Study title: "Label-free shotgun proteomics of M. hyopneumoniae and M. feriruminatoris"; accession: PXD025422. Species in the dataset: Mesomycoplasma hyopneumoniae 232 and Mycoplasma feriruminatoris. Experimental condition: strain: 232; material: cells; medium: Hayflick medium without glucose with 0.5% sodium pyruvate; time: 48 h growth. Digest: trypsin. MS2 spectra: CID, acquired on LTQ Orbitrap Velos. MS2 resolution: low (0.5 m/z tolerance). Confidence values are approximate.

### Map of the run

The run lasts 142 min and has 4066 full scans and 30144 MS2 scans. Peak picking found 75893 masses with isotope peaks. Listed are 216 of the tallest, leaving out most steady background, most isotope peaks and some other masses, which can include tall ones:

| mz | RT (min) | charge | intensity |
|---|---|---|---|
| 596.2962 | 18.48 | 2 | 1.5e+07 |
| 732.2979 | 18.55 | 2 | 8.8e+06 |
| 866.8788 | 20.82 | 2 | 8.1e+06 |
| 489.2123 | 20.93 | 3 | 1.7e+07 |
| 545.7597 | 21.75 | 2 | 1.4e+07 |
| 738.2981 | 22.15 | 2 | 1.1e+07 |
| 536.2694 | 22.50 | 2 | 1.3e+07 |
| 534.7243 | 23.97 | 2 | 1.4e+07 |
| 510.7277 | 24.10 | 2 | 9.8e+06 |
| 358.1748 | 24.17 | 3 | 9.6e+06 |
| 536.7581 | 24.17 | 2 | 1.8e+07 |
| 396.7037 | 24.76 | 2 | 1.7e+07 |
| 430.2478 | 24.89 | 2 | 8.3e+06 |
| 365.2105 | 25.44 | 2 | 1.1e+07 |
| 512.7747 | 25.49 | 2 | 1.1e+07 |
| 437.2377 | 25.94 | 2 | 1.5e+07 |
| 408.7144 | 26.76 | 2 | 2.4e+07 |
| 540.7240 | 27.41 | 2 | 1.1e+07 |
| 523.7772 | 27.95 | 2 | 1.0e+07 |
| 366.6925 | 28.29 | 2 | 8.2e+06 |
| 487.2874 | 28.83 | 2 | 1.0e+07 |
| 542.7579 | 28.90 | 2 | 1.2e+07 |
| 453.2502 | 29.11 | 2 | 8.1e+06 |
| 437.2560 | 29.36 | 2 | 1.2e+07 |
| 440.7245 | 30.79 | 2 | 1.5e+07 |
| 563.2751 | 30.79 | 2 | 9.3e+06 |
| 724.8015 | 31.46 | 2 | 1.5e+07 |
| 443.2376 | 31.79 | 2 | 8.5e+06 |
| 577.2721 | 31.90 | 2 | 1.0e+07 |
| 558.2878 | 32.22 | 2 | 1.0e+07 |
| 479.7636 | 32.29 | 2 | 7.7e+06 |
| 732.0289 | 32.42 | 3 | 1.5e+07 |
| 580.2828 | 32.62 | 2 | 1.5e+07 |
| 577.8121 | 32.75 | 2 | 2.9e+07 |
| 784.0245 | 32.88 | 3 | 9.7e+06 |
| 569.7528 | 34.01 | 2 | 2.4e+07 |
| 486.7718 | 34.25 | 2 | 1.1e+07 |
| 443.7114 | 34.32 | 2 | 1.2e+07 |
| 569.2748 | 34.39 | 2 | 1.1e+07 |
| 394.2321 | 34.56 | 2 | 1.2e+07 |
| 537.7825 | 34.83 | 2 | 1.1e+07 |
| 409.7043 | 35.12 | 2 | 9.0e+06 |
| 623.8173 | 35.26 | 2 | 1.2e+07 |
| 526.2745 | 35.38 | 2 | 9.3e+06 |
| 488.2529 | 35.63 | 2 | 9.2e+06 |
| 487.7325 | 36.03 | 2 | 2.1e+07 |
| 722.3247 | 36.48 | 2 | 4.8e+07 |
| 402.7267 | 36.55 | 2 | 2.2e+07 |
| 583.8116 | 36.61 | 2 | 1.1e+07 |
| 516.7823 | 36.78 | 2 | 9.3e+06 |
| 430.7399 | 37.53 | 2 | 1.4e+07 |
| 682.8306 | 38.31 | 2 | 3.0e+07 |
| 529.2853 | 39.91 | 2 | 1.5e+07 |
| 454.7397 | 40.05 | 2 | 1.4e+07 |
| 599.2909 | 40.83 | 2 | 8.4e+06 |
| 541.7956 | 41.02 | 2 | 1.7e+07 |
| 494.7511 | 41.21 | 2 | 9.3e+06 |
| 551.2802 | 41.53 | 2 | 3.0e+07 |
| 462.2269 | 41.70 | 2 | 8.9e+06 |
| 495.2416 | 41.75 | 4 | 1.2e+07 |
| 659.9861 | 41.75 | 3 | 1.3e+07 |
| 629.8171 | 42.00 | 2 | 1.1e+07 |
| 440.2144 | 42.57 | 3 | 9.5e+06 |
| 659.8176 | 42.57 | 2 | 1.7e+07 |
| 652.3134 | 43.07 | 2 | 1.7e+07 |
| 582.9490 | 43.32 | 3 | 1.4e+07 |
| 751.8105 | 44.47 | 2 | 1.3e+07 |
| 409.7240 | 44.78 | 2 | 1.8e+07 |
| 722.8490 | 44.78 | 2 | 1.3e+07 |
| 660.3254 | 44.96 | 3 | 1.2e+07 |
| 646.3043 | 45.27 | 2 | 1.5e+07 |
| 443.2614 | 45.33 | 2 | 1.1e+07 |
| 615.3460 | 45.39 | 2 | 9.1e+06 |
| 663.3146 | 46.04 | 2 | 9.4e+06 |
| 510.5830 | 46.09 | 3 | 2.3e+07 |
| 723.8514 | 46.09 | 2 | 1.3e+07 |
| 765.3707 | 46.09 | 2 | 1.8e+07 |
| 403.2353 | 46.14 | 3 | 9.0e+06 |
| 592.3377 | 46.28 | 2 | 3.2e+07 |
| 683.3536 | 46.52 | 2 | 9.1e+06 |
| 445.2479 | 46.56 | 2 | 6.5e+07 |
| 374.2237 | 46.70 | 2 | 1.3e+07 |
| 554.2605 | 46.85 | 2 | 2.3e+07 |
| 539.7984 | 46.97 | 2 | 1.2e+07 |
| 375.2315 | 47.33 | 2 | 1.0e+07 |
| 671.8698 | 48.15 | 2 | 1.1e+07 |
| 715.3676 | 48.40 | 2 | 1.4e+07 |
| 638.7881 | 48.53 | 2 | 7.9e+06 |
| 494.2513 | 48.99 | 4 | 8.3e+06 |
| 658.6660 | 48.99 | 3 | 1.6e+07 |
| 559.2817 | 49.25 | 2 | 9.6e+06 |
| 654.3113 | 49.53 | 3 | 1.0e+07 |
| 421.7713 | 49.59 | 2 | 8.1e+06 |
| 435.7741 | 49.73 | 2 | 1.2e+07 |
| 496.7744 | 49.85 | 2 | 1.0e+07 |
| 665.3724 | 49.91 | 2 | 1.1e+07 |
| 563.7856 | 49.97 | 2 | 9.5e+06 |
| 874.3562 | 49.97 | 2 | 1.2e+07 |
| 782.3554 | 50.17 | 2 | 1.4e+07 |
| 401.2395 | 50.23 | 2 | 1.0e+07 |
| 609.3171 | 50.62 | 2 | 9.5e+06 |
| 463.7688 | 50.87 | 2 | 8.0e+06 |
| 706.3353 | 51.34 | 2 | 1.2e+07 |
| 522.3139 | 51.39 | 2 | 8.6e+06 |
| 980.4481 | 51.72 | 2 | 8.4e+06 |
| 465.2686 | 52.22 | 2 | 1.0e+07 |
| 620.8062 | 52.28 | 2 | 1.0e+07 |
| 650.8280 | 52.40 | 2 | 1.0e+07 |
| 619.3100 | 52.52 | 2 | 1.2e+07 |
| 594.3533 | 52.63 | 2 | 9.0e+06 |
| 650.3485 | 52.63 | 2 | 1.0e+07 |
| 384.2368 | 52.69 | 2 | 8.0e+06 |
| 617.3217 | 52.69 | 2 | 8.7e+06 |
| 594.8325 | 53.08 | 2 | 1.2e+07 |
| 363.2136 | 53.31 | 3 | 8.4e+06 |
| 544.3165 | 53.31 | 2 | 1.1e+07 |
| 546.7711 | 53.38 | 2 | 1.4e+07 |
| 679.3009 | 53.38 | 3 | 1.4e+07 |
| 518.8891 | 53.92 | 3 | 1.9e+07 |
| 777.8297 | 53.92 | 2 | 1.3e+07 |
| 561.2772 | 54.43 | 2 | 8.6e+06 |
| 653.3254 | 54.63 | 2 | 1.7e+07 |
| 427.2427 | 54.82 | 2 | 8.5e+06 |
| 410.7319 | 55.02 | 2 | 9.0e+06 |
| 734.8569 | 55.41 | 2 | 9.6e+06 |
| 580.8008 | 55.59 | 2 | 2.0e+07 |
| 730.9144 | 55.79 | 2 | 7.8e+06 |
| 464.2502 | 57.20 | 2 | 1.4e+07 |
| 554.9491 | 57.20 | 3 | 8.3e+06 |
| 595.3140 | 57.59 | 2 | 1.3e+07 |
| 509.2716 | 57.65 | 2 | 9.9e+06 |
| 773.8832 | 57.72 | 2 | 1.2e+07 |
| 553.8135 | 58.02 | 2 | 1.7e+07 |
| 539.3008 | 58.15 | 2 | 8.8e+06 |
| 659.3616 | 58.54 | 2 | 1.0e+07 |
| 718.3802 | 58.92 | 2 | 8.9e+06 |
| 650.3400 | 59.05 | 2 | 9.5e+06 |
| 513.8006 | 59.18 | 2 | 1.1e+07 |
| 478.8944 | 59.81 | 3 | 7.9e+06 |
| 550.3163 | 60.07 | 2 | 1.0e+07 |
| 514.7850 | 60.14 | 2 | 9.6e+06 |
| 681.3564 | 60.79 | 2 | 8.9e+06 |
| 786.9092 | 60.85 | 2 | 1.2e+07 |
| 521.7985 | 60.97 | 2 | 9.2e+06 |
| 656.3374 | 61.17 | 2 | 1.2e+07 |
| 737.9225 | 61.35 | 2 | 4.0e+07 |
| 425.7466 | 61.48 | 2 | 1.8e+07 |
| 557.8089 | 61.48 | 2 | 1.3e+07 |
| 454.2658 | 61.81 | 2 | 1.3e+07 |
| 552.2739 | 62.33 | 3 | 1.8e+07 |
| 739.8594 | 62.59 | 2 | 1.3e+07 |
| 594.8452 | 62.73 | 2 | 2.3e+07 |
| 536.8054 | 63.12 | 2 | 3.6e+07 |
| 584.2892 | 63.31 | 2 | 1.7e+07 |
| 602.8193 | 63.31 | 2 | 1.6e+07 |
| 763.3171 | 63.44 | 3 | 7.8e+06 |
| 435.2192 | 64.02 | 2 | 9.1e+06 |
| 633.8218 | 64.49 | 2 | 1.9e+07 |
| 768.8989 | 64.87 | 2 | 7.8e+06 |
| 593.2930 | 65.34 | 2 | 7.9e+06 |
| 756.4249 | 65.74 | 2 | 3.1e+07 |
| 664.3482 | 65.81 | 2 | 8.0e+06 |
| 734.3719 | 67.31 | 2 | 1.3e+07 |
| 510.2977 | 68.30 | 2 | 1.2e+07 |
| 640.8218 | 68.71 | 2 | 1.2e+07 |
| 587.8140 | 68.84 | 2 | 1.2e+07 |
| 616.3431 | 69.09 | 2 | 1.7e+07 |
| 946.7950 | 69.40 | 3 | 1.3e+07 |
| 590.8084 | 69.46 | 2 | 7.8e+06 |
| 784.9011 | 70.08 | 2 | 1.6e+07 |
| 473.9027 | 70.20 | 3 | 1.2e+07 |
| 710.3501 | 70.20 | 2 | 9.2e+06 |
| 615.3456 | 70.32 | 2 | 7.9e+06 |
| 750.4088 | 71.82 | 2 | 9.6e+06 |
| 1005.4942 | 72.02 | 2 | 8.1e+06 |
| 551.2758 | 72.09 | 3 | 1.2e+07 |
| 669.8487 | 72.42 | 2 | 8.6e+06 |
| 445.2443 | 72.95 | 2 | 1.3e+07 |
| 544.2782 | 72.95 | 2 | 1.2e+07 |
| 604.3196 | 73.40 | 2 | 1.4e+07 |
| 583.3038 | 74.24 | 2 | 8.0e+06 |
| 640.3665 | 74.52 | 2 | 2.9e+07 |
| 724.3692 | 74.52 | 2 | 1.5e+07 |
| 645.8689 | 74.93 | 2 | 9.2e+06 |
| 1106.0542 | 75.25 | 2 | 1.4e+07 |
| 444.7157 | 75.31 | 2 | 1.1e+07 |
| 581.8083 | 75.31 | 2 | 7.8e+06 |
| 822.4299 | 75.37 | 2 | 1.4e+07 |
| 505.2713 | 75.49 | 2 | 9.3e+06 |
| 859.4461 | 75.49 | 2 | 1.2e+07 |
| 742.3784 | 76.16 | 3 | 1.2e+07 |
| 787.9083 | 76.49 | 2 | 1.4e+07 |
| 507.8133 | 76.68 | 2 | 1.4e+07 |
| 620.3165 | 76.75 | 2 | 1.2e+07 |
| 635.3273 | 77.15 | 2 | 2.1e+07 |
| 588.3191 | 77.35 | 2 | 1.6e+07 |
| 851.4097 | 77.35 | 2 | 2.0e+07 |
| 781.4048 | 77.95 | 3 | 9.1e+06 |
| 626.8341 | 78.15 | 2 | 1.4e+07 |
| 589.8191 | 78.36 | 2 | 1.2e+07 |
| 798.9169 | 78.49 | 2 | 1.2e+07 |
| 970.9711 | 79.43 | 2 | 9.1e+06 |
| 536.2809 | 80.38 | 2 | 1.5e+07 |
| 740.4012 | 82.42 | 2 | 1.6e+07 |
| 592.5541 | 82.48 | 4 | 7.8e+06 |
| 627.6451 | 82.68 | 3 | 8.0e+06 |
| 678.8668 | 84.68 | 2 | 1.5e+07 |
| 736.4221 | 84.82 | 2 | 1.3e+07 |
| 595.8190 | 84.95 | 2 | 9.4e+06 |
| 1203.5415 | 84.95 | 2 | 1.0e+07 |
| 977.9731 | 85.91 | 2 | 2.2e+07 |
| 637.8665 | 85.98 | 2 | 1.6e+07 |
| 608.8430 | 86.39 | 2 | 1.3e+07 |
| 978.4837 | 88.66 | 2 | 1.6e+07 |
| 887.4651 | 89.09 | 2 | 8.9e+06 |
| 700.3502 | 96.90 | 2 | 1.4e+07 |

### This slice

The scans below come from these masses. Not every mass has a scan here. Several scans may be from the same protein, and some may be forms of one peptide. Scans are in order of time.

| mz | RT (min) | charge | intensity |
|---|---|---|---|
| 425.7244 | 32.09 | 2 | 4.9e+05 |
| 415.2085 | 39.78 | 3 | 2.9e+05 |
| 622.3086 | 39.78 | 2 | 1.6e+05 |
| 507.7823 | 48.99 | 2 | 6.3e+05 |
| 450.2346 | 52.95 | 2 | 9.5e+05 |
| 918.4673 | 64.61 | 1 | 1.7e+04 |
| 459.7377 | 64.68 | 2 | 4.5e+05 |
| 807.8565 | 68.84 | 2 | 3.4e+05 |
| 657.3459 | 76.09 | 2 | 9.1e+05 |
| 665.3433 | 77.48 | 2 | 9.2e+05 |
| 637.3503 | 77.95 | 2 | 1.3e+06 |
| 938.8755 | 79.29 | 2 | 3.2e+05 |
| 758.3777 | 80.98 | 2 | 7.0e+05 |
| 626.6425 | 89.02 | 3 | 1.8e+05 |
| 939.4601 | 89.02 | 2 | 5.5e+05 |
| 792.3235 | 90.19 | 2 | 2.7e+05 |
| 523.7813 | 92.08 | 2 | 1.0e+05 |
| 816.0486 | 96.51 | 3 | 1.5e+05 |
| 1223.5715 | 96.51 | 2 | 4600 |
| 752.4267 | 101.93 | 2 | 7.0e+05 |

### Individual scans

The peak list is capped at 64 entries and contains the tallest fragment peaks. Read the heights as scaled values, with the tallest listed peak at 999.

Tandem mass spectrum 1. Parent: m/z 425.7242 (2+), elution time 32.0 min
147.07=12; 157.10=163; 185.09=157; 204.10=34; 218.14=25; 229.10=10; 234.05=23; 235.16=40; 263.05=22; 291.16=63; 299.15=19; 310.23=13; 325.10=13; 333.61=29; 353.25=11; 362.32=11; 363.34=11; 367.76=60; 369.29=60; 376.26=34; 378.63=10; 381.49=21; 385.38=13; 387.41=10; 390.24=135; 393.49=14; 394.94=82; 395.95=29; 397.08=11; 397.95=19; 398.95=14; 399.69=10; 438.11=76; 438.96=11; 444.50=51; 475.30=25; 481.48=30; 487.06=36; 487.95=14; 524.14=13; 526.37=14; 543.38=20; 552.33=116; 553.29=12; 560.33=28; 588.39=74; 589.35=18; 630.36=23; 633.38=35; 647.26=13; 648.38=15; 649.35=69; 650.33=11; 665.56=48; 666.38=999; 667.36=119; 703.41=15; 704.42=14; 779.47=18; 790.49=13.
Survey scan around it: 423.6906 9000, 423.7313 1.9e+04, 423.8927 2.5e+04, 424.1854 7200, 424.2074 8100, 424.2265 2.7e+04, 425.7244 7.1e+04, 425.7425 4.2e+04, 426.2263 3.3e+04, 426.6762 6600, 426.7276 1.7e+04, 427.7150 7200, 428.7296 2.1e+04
Hits:
1. ALNNFSGK (99%)
From: ribonucleoside-diphosphate reductase (nrdF, Q601P5, Mesomycoplasma hyopneumoniae)
What each peak is:
157.10 a_2
185.09 b_2
204.10 y_2
291.16 y_3
333.61 y_6++
390.24 y_7++
438.11 y_4
438.96 y_4 M+1
552.33 y_5
553.29 y_5 M+1
560.33 b_5
630.36 b_6-NH3
649.35 y_6-NH3
650.33 y_6-NH3 M+1
666.38 y_6
667.36 y_6 M+1

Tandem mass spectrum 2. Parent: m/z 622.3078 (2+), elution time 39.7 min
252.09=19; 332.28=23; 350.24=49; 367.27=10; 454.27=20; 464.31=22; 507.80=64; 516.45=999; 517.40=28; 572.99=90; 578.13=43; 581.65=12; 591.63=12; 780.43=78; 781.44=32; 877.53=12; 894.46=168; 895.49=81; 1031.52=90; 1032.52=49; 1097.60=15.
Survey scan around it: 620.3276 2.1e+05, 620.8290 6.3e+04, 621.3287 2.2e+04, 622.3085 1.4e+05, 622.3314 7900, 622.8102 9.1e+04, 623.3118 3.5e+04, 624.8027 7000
Hits:
1. VIHNYYSGYK (99%)
From: ribonucleoside-diphosphate reductase (nrdF, Q601P5, Mesomycoplasma hyopneumoniae)
What each peak is:
332.28 b_3-H2O
367.27 y_3
454.27 y_4
464.31 b_4
516.45 y_8++
572.99 y_9++
780.43 y_6
781.44 y_6 M+1
894.46 y_7
895.49 y_7 M+1
1031.52 y_8
1032.52 y_8 M+1
1097.60 b_9

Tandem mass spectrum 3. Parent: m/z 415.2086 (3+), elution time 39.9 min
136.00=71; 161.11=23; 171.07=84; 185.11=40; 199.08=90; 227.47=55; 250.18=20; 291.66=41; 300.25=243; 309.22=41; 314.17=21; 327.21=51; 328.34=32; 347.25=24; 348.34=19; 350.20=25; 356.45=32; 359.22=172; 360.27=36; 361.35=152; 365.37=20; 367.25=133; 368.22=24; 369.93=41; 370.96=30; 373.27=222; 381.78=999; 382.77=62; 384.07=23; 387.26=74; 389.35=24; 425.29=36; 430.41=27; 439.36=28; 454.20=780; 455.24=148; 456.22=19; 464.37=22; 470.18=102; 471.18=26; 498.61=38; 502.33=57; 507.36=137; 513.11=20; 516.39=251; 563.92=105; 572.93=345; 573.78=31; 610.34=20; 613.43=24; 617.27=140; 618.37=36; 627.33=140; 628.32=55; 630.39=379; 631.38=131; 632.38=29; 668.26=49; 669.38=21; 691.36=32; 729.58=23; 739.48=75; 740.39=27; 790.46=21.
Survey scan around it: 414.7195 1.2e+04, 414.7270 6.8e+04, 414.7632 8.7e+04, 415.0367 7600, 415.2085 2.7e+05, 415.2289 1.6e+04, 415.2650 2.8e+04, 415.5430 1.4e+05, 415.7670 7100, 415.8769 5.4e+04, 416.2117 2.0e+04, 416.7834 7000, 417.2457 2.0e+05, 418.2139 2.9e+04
Same neutral mass as scan 2, at another charge and at about the same time. The peaks in common include scan 2's b_4, y_3, y_4, y_8++ and y_9++.
Hits:
1. VIHNYYSGYK (99%)
From: ribonucleoside-diphosphate reductase (nrdF, Q601P5, Mesomycoplasma hyopneumoniae)
What each peak is:
136.00 immonium Y
300.25 y_5-H2O++
309.22 y_5++
314.17 b_5++
367.25 y_3
368.22 y_3 M+1
381.78 y_6-H2O++
454.20 y_4
455.24 y_4 M+1
464.37 b_4
507.36 y_8-H2O++
516.39 y_8++
563.92 y_9-H2O++
572.93 y_9++
617.27 y_5
618.37 y_5 M+1
627.33 b_5
628.32 b_5 M+1
790.46 b_6

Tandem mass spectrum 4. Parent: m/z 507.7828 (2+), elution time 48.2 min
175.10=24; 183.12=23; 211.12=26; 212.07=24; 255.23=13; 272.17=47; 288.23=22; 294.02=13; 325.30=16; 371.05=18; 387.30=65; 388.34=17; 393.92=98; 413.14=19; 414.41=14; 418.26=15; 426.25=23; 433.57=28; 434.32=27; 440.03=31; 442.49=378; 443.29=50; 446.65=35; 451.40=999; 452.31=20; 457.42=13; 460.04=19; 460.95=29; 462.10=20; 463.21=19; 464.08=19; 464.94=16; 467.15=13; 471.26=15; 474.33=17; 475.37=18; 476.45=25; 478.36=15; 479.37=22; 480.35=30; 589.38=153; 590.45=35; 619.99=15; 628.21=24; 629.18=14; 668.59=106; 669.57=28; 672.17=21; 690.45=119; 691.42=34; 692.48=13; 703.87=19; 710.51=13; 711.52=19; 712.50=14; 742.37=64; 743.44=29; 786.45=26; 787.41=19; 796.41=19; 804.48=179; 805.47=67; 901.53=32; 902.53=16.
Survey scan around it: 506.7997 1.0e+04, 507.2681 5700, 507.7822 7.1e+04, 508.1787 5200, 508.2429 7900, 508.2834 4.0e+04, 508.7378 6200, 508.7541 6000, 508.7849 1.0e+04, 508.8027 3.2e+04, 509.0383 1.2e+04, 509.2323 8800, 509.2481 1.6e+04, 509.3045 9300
Hits:
1. LPNTSDVIR (95%)
From: ribonucleoside-diphosphate reductase (nrdF, Q601P5, Mesomycoplasma hyopneumoniae)
What each peak is:
175.10 y_1
183.12 a_2
211.12 b_2
288.23 y_2
387.30 y_3
388.34 y_3 M+1
393.92 y_7-H2O++
426.25 b_4
442.49 y_8-H2O++
451.40 y_8++
589.38 y_5
590.45 y_5 M+1
628.21 b_6
690.45 y_6
691.42 y_6 M+1
786.45 y_7-H2O
804.48 y_7
805.47 y_7 M+1
901.53 y_8
902.53 y_8 M+1

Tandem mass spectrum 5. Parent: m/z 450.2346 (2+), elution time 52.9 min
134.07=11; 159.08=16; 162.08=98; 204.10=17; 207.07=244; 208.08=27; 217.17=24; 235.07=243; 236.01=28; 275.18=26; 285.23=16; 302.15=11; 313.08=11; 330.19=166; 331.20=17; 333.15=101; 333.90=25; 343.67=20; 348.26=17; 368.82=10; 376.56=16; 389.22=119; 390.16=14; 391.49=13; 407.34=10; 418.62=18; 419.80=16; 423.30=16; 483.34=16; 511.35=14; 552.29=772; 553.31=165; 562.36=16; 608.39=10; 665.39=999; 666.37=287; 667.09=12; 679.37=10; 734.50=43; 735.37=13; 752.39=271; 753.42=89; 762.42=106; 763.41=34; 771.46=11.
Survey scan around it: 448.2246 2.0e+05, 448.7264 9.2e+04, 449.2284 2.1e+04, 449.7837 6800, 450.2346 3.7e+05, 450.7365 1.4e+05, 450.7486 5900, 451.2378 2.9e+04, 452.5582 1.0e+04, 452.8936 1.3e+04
Hits:
1. FSIYNAGK (99%)
From: ribonucleoside-diphosphate reductase (nrdF, Q601P5, Mesomycoplasma hyopneumoniae)
What each peak is:
207.07 a_2
217.17 b_2-H2O
235.07 b_2
275.18 y_3
330.19 b_3-H2O
333.15 y_6++
389.22 y_4
390.16 y_4 M+1
552.29 y_5
553.31 y_5 M+1
665.39 y_6
666.37 y_6 M+1
734.50 y_7-H2O
752.39 y_7

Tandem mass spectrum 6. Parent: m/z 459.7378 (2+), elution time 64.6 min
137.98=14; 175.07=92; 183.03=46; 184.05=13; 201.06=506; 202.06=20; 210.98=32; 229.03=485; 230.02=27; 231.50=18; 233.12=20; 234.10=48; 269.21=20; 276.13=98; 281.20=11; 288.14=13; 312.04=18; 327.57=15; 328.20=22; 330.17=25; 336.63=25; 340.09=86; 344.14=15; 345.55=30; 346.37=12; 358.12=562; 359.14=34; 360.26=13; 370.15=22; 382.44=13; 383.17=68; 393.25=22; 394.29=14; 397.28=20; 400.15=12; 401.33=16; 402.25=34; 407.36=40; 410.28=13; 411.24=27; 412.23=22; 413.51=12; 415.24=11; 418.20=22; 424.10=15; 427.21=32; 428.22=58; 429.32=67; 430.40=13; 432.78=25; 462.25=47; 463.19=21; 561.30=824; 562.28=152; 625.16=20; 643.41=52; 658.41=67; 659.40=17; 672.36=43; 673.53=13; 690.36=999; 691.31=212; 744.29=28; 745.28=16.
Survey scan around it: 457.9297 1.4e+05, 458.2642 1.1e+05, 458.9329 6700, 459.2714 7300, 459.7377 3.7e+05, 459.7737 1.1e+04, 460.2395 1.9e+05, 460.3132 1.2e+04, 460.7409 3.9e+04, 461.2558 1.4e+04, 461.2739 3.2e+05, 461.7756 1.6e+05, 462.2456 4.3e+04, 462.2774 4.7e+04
Hits:
1. DLEVWTR (98%)
From: ribonucleoside-diphosphate reductase (nrdF, Q601P5, Mesomycoplasma hyopneumoniae)
What each peak is:
175.07 y_1
201.06 a_2
229.03 b_2
276.13 y_2
330.17 a_3
340.09 b_3-H2O
358.12 b_3
359.14 b_3 M+1
402.25 y_6++
462.25 y_3
561.30 y_4
562.28 y_4 M+1
643.41 b_5
672.36 y_5-H2O
673.53 y_5-H2O M+1
690.36 y_5
691.31 y_5 M+1
744.29 b_6
745.28 b_6 M+1

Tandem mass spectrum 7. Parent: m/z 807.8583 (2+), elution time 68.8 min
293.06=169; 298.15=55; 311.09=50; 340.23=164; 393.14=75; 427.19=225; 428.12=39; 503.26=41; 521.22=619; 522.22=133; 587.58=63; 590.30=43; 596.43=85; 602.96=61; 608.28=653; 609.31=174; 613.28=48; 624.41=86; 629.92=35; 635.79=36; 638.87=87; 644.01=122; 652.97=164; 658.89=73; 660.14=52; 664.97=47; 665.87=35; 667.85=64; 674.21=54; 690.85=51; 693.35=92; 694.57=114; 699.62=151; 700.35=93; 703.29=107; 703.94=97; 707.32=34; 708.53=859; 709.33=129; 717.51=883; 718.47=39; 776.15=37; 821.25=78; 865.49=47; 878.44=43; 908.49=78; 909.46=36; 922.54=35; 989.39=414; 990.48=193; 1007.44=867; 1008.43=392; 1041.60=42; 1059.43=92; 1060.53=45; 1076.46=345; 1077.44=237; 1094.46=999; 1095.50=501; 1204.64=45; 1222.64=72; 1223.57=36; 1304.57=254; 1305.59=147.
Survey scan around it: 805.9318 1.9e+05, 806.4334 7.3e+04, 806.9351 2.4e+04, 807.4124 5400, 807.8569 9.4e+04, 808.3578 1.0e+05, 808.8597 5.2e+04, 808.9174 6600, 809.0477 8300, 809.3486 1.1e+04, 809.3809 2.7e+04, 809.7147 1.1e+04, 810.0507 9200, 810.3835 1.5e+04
Hits:
1. NDYYHQSVSPLEY (99%)
From: ribonucleoside-diphosphate reductase (nrdF, Q601P5, Mesomycoplasma hyopneumoniae)
What each peak is:
293.06 y_2-H2O
311.09 y_2
393.14 b_3
503.26 y_4-H2O
521.22 y_4
522.22 y_4 M+1
590.30 y_5-H2O
596.43 b_10++
608.28 y_5
609.31 y_5 M+1
652.97 b_11++
693.35 b_5 or y_11++
707.32 y_6
717.51 b_12++
821.25 b_6
908.49 b_7
909.46 b_7 M+1
922.54 y_8
989.39 b_8-H2O
990.48 b_8-H2O M+1
1007.44 b_8
1008.43 b_8 M+1
1041.60 y_9-H2O
1059.43 y_9
1060.53 y_9 M+1
1076.46 b_9-H2O
1094.46 b_9
1095.50 b_9 M+1
1204.64 y_10-H2O
1222.64 y_10
1223.57 y_10 M+1
1304.57 b_11
1305.59 b_11 M+1

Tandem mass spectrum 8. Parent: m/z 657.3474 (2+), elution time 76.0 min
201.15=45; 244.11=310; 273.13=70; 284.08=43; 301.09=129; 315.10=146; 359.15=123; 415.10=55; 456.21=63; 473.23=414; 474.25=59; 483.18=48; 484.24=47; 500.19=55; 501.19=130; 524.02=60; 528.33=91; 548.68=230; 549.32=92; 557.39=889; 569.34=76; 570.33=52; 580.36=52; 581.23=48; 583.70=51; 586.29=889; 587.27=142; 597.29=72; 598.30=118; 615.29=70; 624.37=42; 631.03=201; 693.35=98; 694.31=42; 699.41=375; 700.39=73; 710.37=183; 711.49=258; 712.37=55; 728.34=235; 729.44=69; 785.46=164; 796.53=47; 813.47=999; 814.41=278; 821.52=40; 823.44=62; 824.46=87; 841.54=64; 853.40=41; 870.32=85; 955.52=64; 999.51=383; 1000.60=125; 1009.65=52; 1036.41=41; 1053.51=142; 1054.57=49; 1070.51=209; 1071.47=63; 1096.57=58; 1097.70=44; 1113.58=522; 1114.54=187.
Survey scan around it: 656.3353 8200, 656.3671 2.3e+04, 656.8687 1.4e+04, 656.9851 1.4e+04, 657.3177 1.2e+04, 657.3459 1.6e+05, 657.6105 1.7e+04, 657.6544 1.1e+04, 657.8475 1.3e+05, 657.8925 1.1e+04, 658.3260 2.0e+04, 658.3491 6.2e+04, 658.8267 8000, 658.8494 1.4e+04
Hits:
1. SINWNIINDPK (99%)
From: ribonucleoside-diphosphate reductase (nrdF, Q601P5, Mesomycoplasma hyopneumoniae)
What each peak is:
201.15 b_2
244.11 y_2
315.10 b_3
359.15 y_3
456.21 y_4-NH3
473.23 y_4
474.25 y_4 M+1
483.18 b_4-H2O
501.19 b_4
557.39 y_9++
569.34 y_5-NH3
586.29 y_5
587.27 y_5 M+1
597.29 b_5-H2O
598.30 b_5-NH3
615.29 b_5
699.41 y_6
710.37 b_6-H2O
728.34 b_6
729.44 b_6 M+1
813.47 y_7
814.41 y_7 M+1
823.44 b_7-H2O
824.46 b_7-NH3
841.54 b_7
955.52 b_8
999.51 y_8
1000.60 y_8 M+1
1053.51 b_9-NH3
1054.57 b_9-NH3 M+1
1070.51 b_9
1071.47 b_9 M+1
1096.57 y_9-NH3
1097.70 y_9-NH3 M+1
1113.58 y_9
1114.54 y_9 M+1

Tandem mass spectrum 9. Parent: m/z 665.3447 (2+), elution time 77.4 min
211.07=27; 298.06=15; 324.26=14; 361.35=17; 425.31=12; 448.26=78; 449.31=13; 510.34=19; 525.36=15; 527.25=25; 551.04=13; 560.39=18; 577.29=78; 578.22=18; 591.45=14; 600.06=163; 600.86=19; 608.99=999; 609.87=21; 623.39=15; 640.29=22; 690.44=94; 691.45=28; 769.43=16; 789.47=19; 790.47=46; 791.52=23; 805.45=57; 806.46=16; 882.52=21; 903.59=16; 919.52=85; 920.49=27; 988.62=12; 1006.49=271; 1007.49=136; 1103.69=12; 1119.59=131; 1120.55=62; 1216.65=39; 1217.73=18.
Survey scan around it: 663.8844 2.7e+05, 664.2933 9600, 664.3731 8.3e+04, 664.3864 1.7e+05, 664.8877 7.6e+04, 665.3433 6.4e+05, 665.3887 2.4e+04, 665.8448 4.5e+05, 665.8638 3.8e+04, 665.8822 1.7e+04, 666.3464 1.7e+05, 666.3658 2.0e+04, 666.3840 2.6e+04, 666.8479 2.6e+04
Hits:
1. IPLSNDLESWR (99%)
From: ribonucleoside-diphosphate reductase (nrdF, Q601P5, Mesomycoplasma hyopneumoniae)
What each peak is:
211.07 b_2
324.26 b_3
448.26 y_3
449.31 y_3 M+1
525.36 b_5
577.29 y_4
578.22 y_4 M+1
600.06 y_10-H2O++
608.99 y_10++
640.29 b_6
690.44 y_5
691.45 y_5 M+1
805.45 y_6
806.46 y_6 M+1
882.52 b_8
919.52 y_7
920.49 y_7 M+1
1006.49 y_8
1007.49 y_8 M+1
1119.59 y_9
1120.55 y_9 M+1
1216.65 y_10
1217.73 y_10 M+1

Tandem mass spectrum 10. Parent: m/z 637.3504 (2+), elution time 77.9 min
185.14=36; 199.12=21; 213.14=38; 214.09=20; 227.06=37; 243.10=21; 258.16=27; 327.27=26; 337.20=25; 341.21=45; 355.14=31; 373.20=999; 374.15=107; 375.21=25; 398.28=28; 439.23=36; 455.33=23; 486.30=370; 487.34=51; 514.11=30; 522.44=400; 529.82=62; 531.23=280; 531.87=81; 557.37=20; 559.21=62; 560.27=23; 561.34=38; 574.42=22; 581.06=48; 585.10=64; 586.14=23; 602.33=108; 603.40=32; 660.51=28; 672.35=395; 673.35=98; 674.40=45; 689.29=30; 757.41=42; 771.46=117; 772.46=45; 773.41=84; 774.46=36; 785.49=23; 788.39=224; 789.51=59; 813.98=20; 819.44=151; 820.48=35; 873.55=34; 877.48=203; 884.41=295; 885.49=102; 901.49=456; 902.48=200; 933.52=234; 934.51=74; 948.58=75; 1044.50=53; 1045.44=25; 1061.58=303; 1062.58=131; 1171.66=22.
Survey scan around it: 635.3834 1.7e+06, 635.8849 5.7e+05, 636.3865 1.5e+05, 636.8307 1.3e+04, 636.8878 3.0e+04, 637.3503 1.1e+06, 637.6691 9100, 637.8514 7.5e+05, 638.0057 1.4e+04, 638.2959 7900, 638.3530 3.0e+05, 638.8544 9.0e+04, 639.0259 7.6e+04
Hits:
1. IVQNFWIPEK (99%)
From: ribonucleoside-diphosphate reductase (nrdF, Q601P5, Mesomycoplasma hyopneumoniae)
What each peak is:
185.14 a_2
213.14 b_2
258.16 y_2-H2O
341.21 b_3
355.14 y_3-H2O
373.20 y_3
374.15 y_3 M+1
455.33 b_4
486.30 y_4
487.34 y_4 M+1
522.44 y_8-H2O++
531.23 y_8++
602.33 b_5
603.40 b_5 M+1
672.35 y_5
673.35 y_5 M+1
771.46 b_6-NH3
772.46 b_6-NH3 M+1
788.39 b_6
789.51 b_6 M+1
819.44 y_6
820.48 y_6 M+1
884.41 b_7-NH3
885.49 b_7-NH3 M+1
901.49 b_7
902.48 b_7 M+1
933.52 y_7
934.51 y_7 M+1
1044.50 y_8-NH3
1045.44 y_8-NH3 M+1
1061.58 y_8
1062.58 y_8 M+1

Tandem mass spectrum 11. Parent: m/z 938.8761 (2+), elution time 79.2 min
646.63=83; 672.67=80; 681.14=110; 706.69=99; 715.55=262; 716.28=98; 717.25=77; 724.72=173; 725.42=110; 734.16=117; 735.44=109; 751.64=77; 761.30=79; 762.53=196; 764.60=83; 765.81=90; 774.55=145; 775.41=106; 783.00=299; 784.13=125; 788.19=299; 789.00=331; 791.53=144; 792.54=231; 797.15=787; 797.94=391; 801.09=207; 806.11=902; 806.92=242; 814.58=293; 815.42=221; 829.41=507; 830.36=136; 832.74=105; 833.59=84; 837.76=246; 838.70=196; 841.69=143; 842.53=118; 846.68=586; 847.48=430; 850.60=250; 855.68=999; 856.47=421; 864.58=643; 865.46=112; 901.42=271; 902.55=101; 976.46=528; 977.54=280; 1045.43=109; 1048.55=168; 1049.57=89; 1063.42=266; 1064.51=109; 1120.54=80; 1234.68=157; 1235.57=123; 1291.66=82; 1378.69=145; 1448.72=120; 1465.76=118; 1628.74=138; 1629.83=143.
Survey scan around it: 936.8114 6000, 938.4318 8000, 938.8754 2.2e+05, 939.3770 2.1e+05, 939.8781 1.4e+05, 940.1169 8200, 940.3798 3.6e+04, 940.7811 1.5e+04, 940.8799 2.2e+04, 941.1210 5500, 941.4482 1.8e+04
Hits:
1. ADENHDFFSGNGSSYVM (99%)
From: ribonucleoside-diphosphate reductase (nrdF, Q601P5, Mesomycoplasma hyopneumoniae)
What each peak is:
829.41 b_7
830.36 b_7 M+1
864.58 b_16++
901.42 y_9
902.55 y_9 M+1
976.46 b_8
977.54 b_8 M+1
1045.43 b_9-H2O
1048.55 y_10
1049.57 y_10 M+1
1063.42 b_9
1064.51 b_9 M+1
1120.54 b_10
1234.68 b_11
1235.57 b_11 M+1
1291.66 b_12
1378.69 b_13
1465.76 b_14
1628.74 b_15
1629.83 b_15 M+1

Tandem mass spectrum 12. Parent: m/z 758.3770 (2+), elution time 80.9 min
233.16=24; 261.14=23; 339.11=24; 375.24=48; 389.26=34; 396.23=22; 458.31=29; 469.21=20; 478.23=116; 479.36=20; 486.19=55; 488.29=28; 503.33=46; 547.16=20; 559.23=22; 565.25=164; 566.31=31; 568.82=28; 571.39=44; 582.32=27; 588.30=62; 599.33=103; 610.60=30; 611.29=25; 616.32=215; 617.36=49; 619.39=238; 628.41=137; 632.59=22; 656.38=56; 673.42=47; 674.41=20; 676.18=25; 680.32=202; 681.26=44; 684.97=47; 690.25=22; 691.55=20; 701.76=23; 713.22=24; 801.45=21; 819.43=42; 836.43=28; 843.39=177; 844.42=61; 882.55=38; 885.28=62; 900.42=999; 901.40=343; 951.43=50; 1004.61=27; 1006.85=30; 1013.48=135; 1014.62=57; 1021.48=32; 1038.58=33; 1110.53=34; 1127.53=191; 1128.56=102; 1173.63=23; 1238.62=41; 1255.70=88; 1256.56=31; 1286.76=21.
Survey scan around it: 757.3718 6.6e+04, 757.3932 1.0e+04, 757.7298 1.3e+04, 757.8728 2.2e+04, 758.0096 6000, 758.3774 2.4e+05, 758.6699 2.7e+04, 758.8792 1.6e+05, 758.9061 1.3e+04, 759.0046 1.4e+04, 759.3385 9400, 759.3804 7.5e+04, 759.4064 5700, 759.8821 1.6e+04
Hits:
1. FLQNLGYDSPFSK (99%)
From: ribonucleoside-diphosphate reductase (nrdF, Q601P5, Mesomycoplasma hyopneumoniae)
What each peak is:
233.16 a_2
261.14 b_2
389.26 b_3
478.23 y_4
479.36 y_4 M+1
486.19 b_4-NH3
503.33 b_4
547.16 y_5-H2O
565.25 y_5
566.31 y_5 M+1
588.30 a_5
599.33 b_5-NH3
616.32 b_5
617.36 b_5 M+1
619.39 y_11-H2O++
628.41 y_11++
656.38 b_6-NH3
673.42 b_6
674.41 b_6 M+1
680.32 y_6
681.26 y_6 M+1
684.97 y_12++
819.43 b_7-NH3
836.43 b_7
843.39 y_7
844.42 y_7 M+1
900.42 y_8
901.40 y_8 M+1
951.43 b_8
1013.48 y_9
1014.62 y_9 M+1
1021.48 b_9-NH3
1038.58 b_9
1110.53 y_10-NH3
1127.53 y_10
1128.56 y_10 M+1
1238.62 y_11-NH3
1255.70 y_11
1256.56 y_11 M+1

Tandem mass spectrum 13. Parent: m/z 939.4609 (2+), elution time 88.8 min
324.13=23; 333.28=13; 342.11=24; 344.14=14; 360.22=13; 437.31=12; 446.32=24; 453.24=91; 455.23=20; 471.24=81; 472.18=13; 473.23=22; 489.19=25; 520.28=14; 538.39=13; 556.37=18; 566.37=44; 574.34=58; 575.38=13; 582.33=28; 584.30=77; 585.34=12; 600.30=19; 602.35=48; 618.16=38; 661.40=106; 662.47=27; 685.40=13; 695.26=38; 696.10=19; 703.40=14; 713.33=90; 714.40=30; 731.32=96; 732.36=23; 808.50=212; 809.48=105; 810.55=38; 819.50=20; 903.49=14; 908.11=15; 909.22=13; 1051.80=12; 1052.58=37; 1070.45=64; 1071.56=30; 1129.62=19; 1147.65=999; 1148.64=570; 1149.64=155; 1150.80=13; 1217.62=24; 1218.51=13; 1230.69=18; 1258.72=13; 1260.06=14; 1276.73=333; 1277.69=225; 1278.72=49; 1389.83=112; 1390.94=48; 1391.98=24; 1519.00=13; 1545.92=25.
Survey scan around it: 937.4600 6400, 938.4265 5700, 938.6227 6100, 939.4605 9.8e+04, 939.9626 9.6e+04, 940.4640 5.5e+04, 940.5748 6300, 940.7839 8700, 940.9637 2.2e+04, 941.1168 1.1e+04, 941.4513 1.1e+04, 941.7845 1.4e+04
Hits:
1. EETEIEPEIFSQLSAR (99%)
From: ribonucleoside-diphosphate reductase (nrdF, Q601P5, Mesomycoplasma hyopneumoniae)
What each peak is:
342.11 b_3-H2O
360.22 b_3
446.32 y_4
471.24 b_4-H2O
472.18 b_4-H2O M+1
489.19 b_4
584.30 b_5-H2O
585.34 b_5-H2O M+1
602.35 b_5
661.40 y_6
662.47 y_6 M+1
713.33 b_6-H2O
714.40 b_6-H2O M+1
731.32 b_6
732.36 b_6 M+1
808.50 y_7
809.48 y_7 M+1
1052.58 b_9-H2O
1070.45 b_9
1071.56 b_9 M+1
1147.65 y_10
1148.64 y_10 M+1
1217.62 b_10
1218.51 b_10 M+1
1276.73 y_11
1277.69 y_11 M+1
1389.83 y_12
1390.94 y_12 M+1
1545.92 b_13

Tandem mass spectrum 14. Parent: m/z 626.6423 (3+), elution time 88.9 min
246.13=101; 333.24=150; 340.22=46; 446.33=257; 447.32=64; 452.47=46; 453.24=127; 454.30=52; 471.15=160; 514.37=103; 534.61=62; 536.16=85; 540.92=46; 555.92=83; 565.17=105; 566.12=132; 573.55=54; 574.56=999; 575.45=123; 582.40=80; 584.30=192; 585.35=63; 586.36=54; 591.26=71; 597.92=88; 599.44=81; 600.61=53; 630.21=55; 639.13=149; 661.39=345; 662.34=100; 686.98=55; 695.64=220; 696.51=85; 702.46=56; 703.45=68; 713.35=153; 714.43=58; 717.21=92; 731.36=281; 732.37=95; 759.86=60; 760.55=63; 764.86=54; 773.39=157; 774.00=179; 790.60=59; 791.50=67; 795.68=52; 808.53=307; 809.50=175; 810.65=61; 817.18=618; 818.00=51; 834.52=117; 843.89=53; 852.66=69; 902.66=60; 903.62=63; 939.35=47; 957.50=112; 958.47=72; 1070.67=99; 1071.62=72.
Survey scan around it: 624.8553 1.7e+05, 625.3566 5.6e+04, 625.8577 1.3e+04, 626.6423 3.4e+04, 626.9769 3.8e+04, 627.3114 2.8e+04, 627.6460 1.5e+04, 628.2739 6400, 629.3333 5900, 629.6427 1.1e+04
Same neutral mass as scan 13, at another charge and at about the same time. The peaks in common include scan 13's b_6, b_9, y_4, y_6 and y_7.
Hits:
1. EETEIEPEIFSQLSAR (99%)
From: ribonucleoside-diphosphate reductase (nrdF, Q601P5, Mesomycoplasma hyopneumoniae)
What each peak is:
246.13 y_2
333.24 y_3
446.33 y_4
447.32 y_4 M+1
471.15 b_4-H2O
536.16 b_9++
574.56 y_10++
584.30 b_5-H2O
585.35 b_5-H2O M+1
639.13 y_11++
661.39 y_6
662.34 y_6 M+1
695.64 y_12++
713.35 b_6-H2O
714.43 b_6-H2O M+1
717.21 b_12++
731.36 b_6
732.37 b_6 M+1
759.86 y_13++
773.39 b_13++
791.50 y_7-NH3
808.53 y_7
809.50 y_7 M+1
817.18 b_14++
852.66 b_15++
957.50 b_8
958.47 b_8 M+1
1070.67 b_9
1071.62 b_9 M+1

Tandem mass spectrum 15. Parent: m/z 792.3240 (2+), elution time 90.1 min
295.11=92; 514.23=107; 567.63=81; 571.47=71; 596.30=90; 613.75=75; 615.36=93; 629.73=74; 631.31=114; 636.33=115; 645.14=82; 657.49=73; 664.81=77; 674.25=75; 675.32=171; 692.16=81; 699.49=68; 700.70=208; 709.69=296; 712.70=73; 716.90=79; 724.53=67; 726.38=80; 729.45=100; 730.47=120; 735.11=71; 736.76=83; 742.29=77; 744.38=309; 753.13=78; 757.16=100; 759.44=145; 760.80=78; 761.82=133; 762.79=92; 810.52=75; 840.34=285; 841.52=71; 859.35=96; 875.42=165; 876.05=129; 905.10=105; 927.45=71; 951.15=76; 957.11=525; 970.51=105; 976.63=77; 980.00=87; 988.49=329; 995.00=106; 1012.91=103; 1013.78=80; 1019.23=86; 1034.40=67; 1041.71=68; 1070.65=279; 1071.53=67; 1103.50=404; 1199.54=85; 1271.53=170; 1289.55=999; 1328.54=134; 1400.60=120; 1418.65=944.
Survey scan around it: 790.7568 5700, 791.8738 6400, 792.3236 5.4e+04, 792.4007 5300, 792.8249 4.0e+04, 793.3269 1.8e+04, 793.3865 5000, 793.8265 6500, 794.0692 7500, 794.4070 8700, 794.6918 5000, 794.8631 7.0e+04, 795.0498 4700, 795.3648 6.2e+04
Hits:
1. ALAEETEDEDWEF (99%)
From: ribonucleoside-diphosphate reductase (nrdF, Q601P5, Mesomycoplasma hyopneumoniae)
What each peak is:
295.11 y_2
514.23 b_5
596.30 y_4
615.36 b_6
726.38 b_7-H2O
744.38 b_7
840.34 y_6
859.35 b_8
970.51 b_9-H2O
988.49 b_9
1103.50 b_10
1199.54 y_9
1271.53 b_11-H2O
1289.55 b_11
1328.54 y_10
1400.60 b_12-H2O
1418.65 b_12

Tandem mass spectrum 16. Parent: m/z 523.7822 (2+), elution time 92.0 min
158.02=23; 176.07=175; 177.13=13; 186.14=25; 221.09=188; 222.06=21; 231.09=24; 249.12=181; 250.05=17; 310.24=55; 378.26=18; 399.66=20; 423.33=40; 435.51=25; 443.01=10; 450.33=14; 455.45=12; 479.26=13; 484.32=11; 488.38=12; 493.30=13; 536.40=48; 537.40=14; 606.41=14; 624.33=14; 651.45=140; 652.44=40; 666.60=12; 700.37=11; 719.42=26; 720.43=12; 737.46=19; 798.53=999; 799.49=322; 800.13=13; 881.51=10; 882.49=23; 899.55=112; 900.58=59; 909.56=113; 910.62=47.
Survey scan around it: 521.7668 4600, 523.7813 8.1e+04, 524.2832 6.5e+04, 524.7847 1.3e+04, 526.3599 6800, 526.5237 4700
Hits:
1. FTFDLLYK (99%)
From: ribonucleoside-diphosphate reductase (nrdF, Q601P5, Mesomycoplasma hyopneumoniae)
What each peak is:
221.09 a_2
231.09 b_2-H2O
249.12 b_2
310.24 y_2
399.66 y_6++
423.33 y_3
536.40 y_4
537.40 y_4 M+1
624.33 b_5
651.45 y_5
652.44 y_5 M+1
719.42 b_6-H2O
720.43 b_6-H2O M+1
737.46 b_6
798.53 y_6
799.49 y_6 M+1
899.55 y_7

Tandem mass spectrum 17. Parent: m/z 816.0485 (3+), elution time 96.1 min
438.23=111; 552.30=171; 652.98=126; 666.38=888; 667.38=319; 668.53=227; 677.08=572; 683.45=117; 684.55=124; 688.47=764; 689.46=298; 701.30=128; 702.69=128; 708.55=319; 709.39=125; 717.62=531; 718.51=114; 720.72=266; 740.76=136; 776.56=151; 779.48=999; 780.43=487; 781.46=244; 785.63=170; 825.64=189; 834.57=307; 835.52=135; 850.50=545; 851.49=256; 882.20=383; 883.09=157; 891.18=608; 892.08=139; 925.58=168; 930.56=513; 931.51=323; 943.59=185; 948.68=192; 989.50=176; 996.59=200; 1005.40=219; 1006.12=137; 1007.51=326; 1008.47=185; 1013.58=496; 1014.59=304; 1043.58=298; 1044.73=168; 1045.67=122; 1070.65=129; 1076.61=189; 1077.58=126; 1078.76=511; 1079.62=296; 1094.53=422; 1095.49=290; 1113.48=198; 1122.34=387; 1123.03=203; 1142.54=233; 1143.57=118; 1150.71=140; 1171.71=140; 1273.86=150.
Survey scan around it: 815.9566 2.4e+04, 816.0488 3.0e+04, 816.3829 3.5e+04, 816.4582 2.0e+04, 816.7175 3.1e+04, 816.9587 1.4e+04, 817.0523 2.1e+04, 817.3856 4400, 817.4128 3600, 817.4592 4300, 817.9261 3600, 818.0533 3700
Relative to scan 7, the neutral mass is about 831.42 Da heavier. Recurring here: scan 7's b_8, b_9, b_11++ and b_12++. Moved by the same mass: that scan's y_2 to 1142.54 (y_10 here).
Hits:
1. NDYYHQSVSPLEYALNNFSGK (99%)
From: ribonucleoside-diphosphate reductase (nrdF, Q601P5, Mesomycoplasma hyopneumoniae)
What each peak is:
438.23 y_4
552.30 y_5
652.98 b_11++
666.38 y_6
667.38 y_6 M+1
677.08 y_12++
708.55 b_12-H2O++
717.62 b_12++
720.72 y_13++
779.48 y_7
780.43 y_7 M+1
825.64 b_14-H2O++
834.57 b_14++
850.50 y_8
851.49 y_8 M+1
891.18 b_15++
989.50 b_8-H2O
1007.51 b_8
1008.47 b_8 M+1
1013.58 y_9
1014.59 y_9 M+1
1078.76 b_18++
1094.53 b_9
1095.49 b_9 M+1
1122.34 b_19++
1142.54 y_10
1143.57 y_10 M+1
1150.71 b_20++

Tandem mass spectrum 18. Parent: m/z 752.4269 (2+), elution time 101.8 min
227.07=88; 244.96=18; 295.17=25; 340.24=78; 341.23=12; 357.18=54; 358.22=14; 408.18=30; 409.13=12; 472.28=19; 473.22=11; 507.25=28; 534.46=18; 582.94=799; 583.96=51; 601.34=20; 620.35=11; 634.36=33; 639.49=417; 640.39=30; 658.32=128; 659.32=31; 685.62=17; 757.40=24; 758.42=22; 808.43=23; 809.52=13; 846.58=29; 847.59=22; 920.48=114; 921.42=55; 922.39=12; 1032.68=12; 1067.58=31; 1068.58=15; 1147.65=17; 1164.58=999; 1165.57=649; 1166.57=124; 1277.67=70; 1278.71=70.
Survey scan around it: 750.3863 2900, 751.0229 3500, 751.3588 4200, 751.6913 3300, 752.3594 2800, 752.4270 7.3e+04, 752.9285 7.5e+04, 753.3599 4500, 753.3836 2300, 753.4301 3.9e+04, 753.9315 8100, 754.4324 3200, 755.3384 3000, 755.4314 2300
Hits:
1. ILIPFYVGEDPLK (99%)
From: ribonucleoside-diphosphate reductase (nrdF, Q601P5, Mesomycoplasma hyopneumoniae)
What each peak is:
227.07 b_2
357.18 y_3
358.22 y_3 M+1
472.28 y_4
582.94 y_10++
601.34 y_5
639.49 y_11++
658.32 y_6
659.32 y_6 M+1
757.40 y_7
846.58 b_7
920.48 y_8
921.42 y_8 M+1
1067.58 y_9
1068.58 y_9 M+1
1164.58 y_10
1165.57 y_10 M+1
1277.67 y_11
1278.71 y_11 M+1

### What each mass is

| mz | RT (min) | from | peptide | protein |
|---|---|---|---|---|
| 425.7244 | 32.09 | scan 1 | ALNNFSGK | nrdF |
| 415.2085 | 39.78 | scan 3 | VIHNYYSGYK | nrdF |
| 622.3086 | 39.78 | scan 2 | VIHNYYSGYK | nrdF |
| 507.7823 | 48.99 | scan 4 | LPNTSDVIR | nrdF |
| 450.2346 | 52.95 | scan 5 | FSIYNAGK | nrdF |
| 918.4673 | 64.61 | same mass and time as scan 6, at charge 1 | DLEVWTR | nrdF |
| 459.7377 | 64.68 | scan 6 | DLEVWTR | nrdF |
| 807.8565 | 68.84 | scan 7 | NDYYHQSVSPLEY | nrdF |
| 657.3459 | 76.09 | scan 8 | SINWNIINDPK | nrdF |
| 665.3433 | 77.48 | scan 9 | IPLSNDLESWR | nrdF |
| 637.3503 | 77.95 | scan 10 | IVQNFWIPEK | nrdF |
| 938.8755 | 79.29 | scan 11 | ADENHDFFSGNGSSYVM | nrdF |
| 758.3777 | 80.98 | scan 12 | FLQNLGYDSPFSK | nrdF |
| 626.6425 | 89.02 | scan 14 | EETEIEPEIFSQLSAR | nrdF |
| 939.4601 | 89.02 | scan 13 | EETEIEPEIFSQLSAR | nrdF |
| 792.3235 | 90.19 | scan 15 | ALAEETEDEDWEF | nrdF |
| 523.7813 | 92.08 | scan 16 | FTFDLLYK | nrdF |
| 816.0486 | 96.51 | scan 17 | NDYYHQSVSPLEYALNNFSGK | nrdF |
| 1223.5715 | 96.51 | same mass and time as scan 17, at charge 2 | NDYYHQSVSPLEYALNNFSGK | nrdF |
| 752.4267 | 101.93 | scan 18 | ILIPFYVGEDPLK | nrdF |

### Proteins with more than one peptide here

- Scans 1, 2, 3, 4, 5, 6, 7, 8, 9, 10, 11, 12, 13, 14, 15, 16, 17 and 18: 16 peptides of ribonucleoside-diphosphate reductase (nrdF, Q601P5, Mesomycoplasma hyopneumoniae). These scans cover residues 19-39, 42-80, 171-183, 212-220, 227-236, 255-262 and 287-353 of its 353 residues.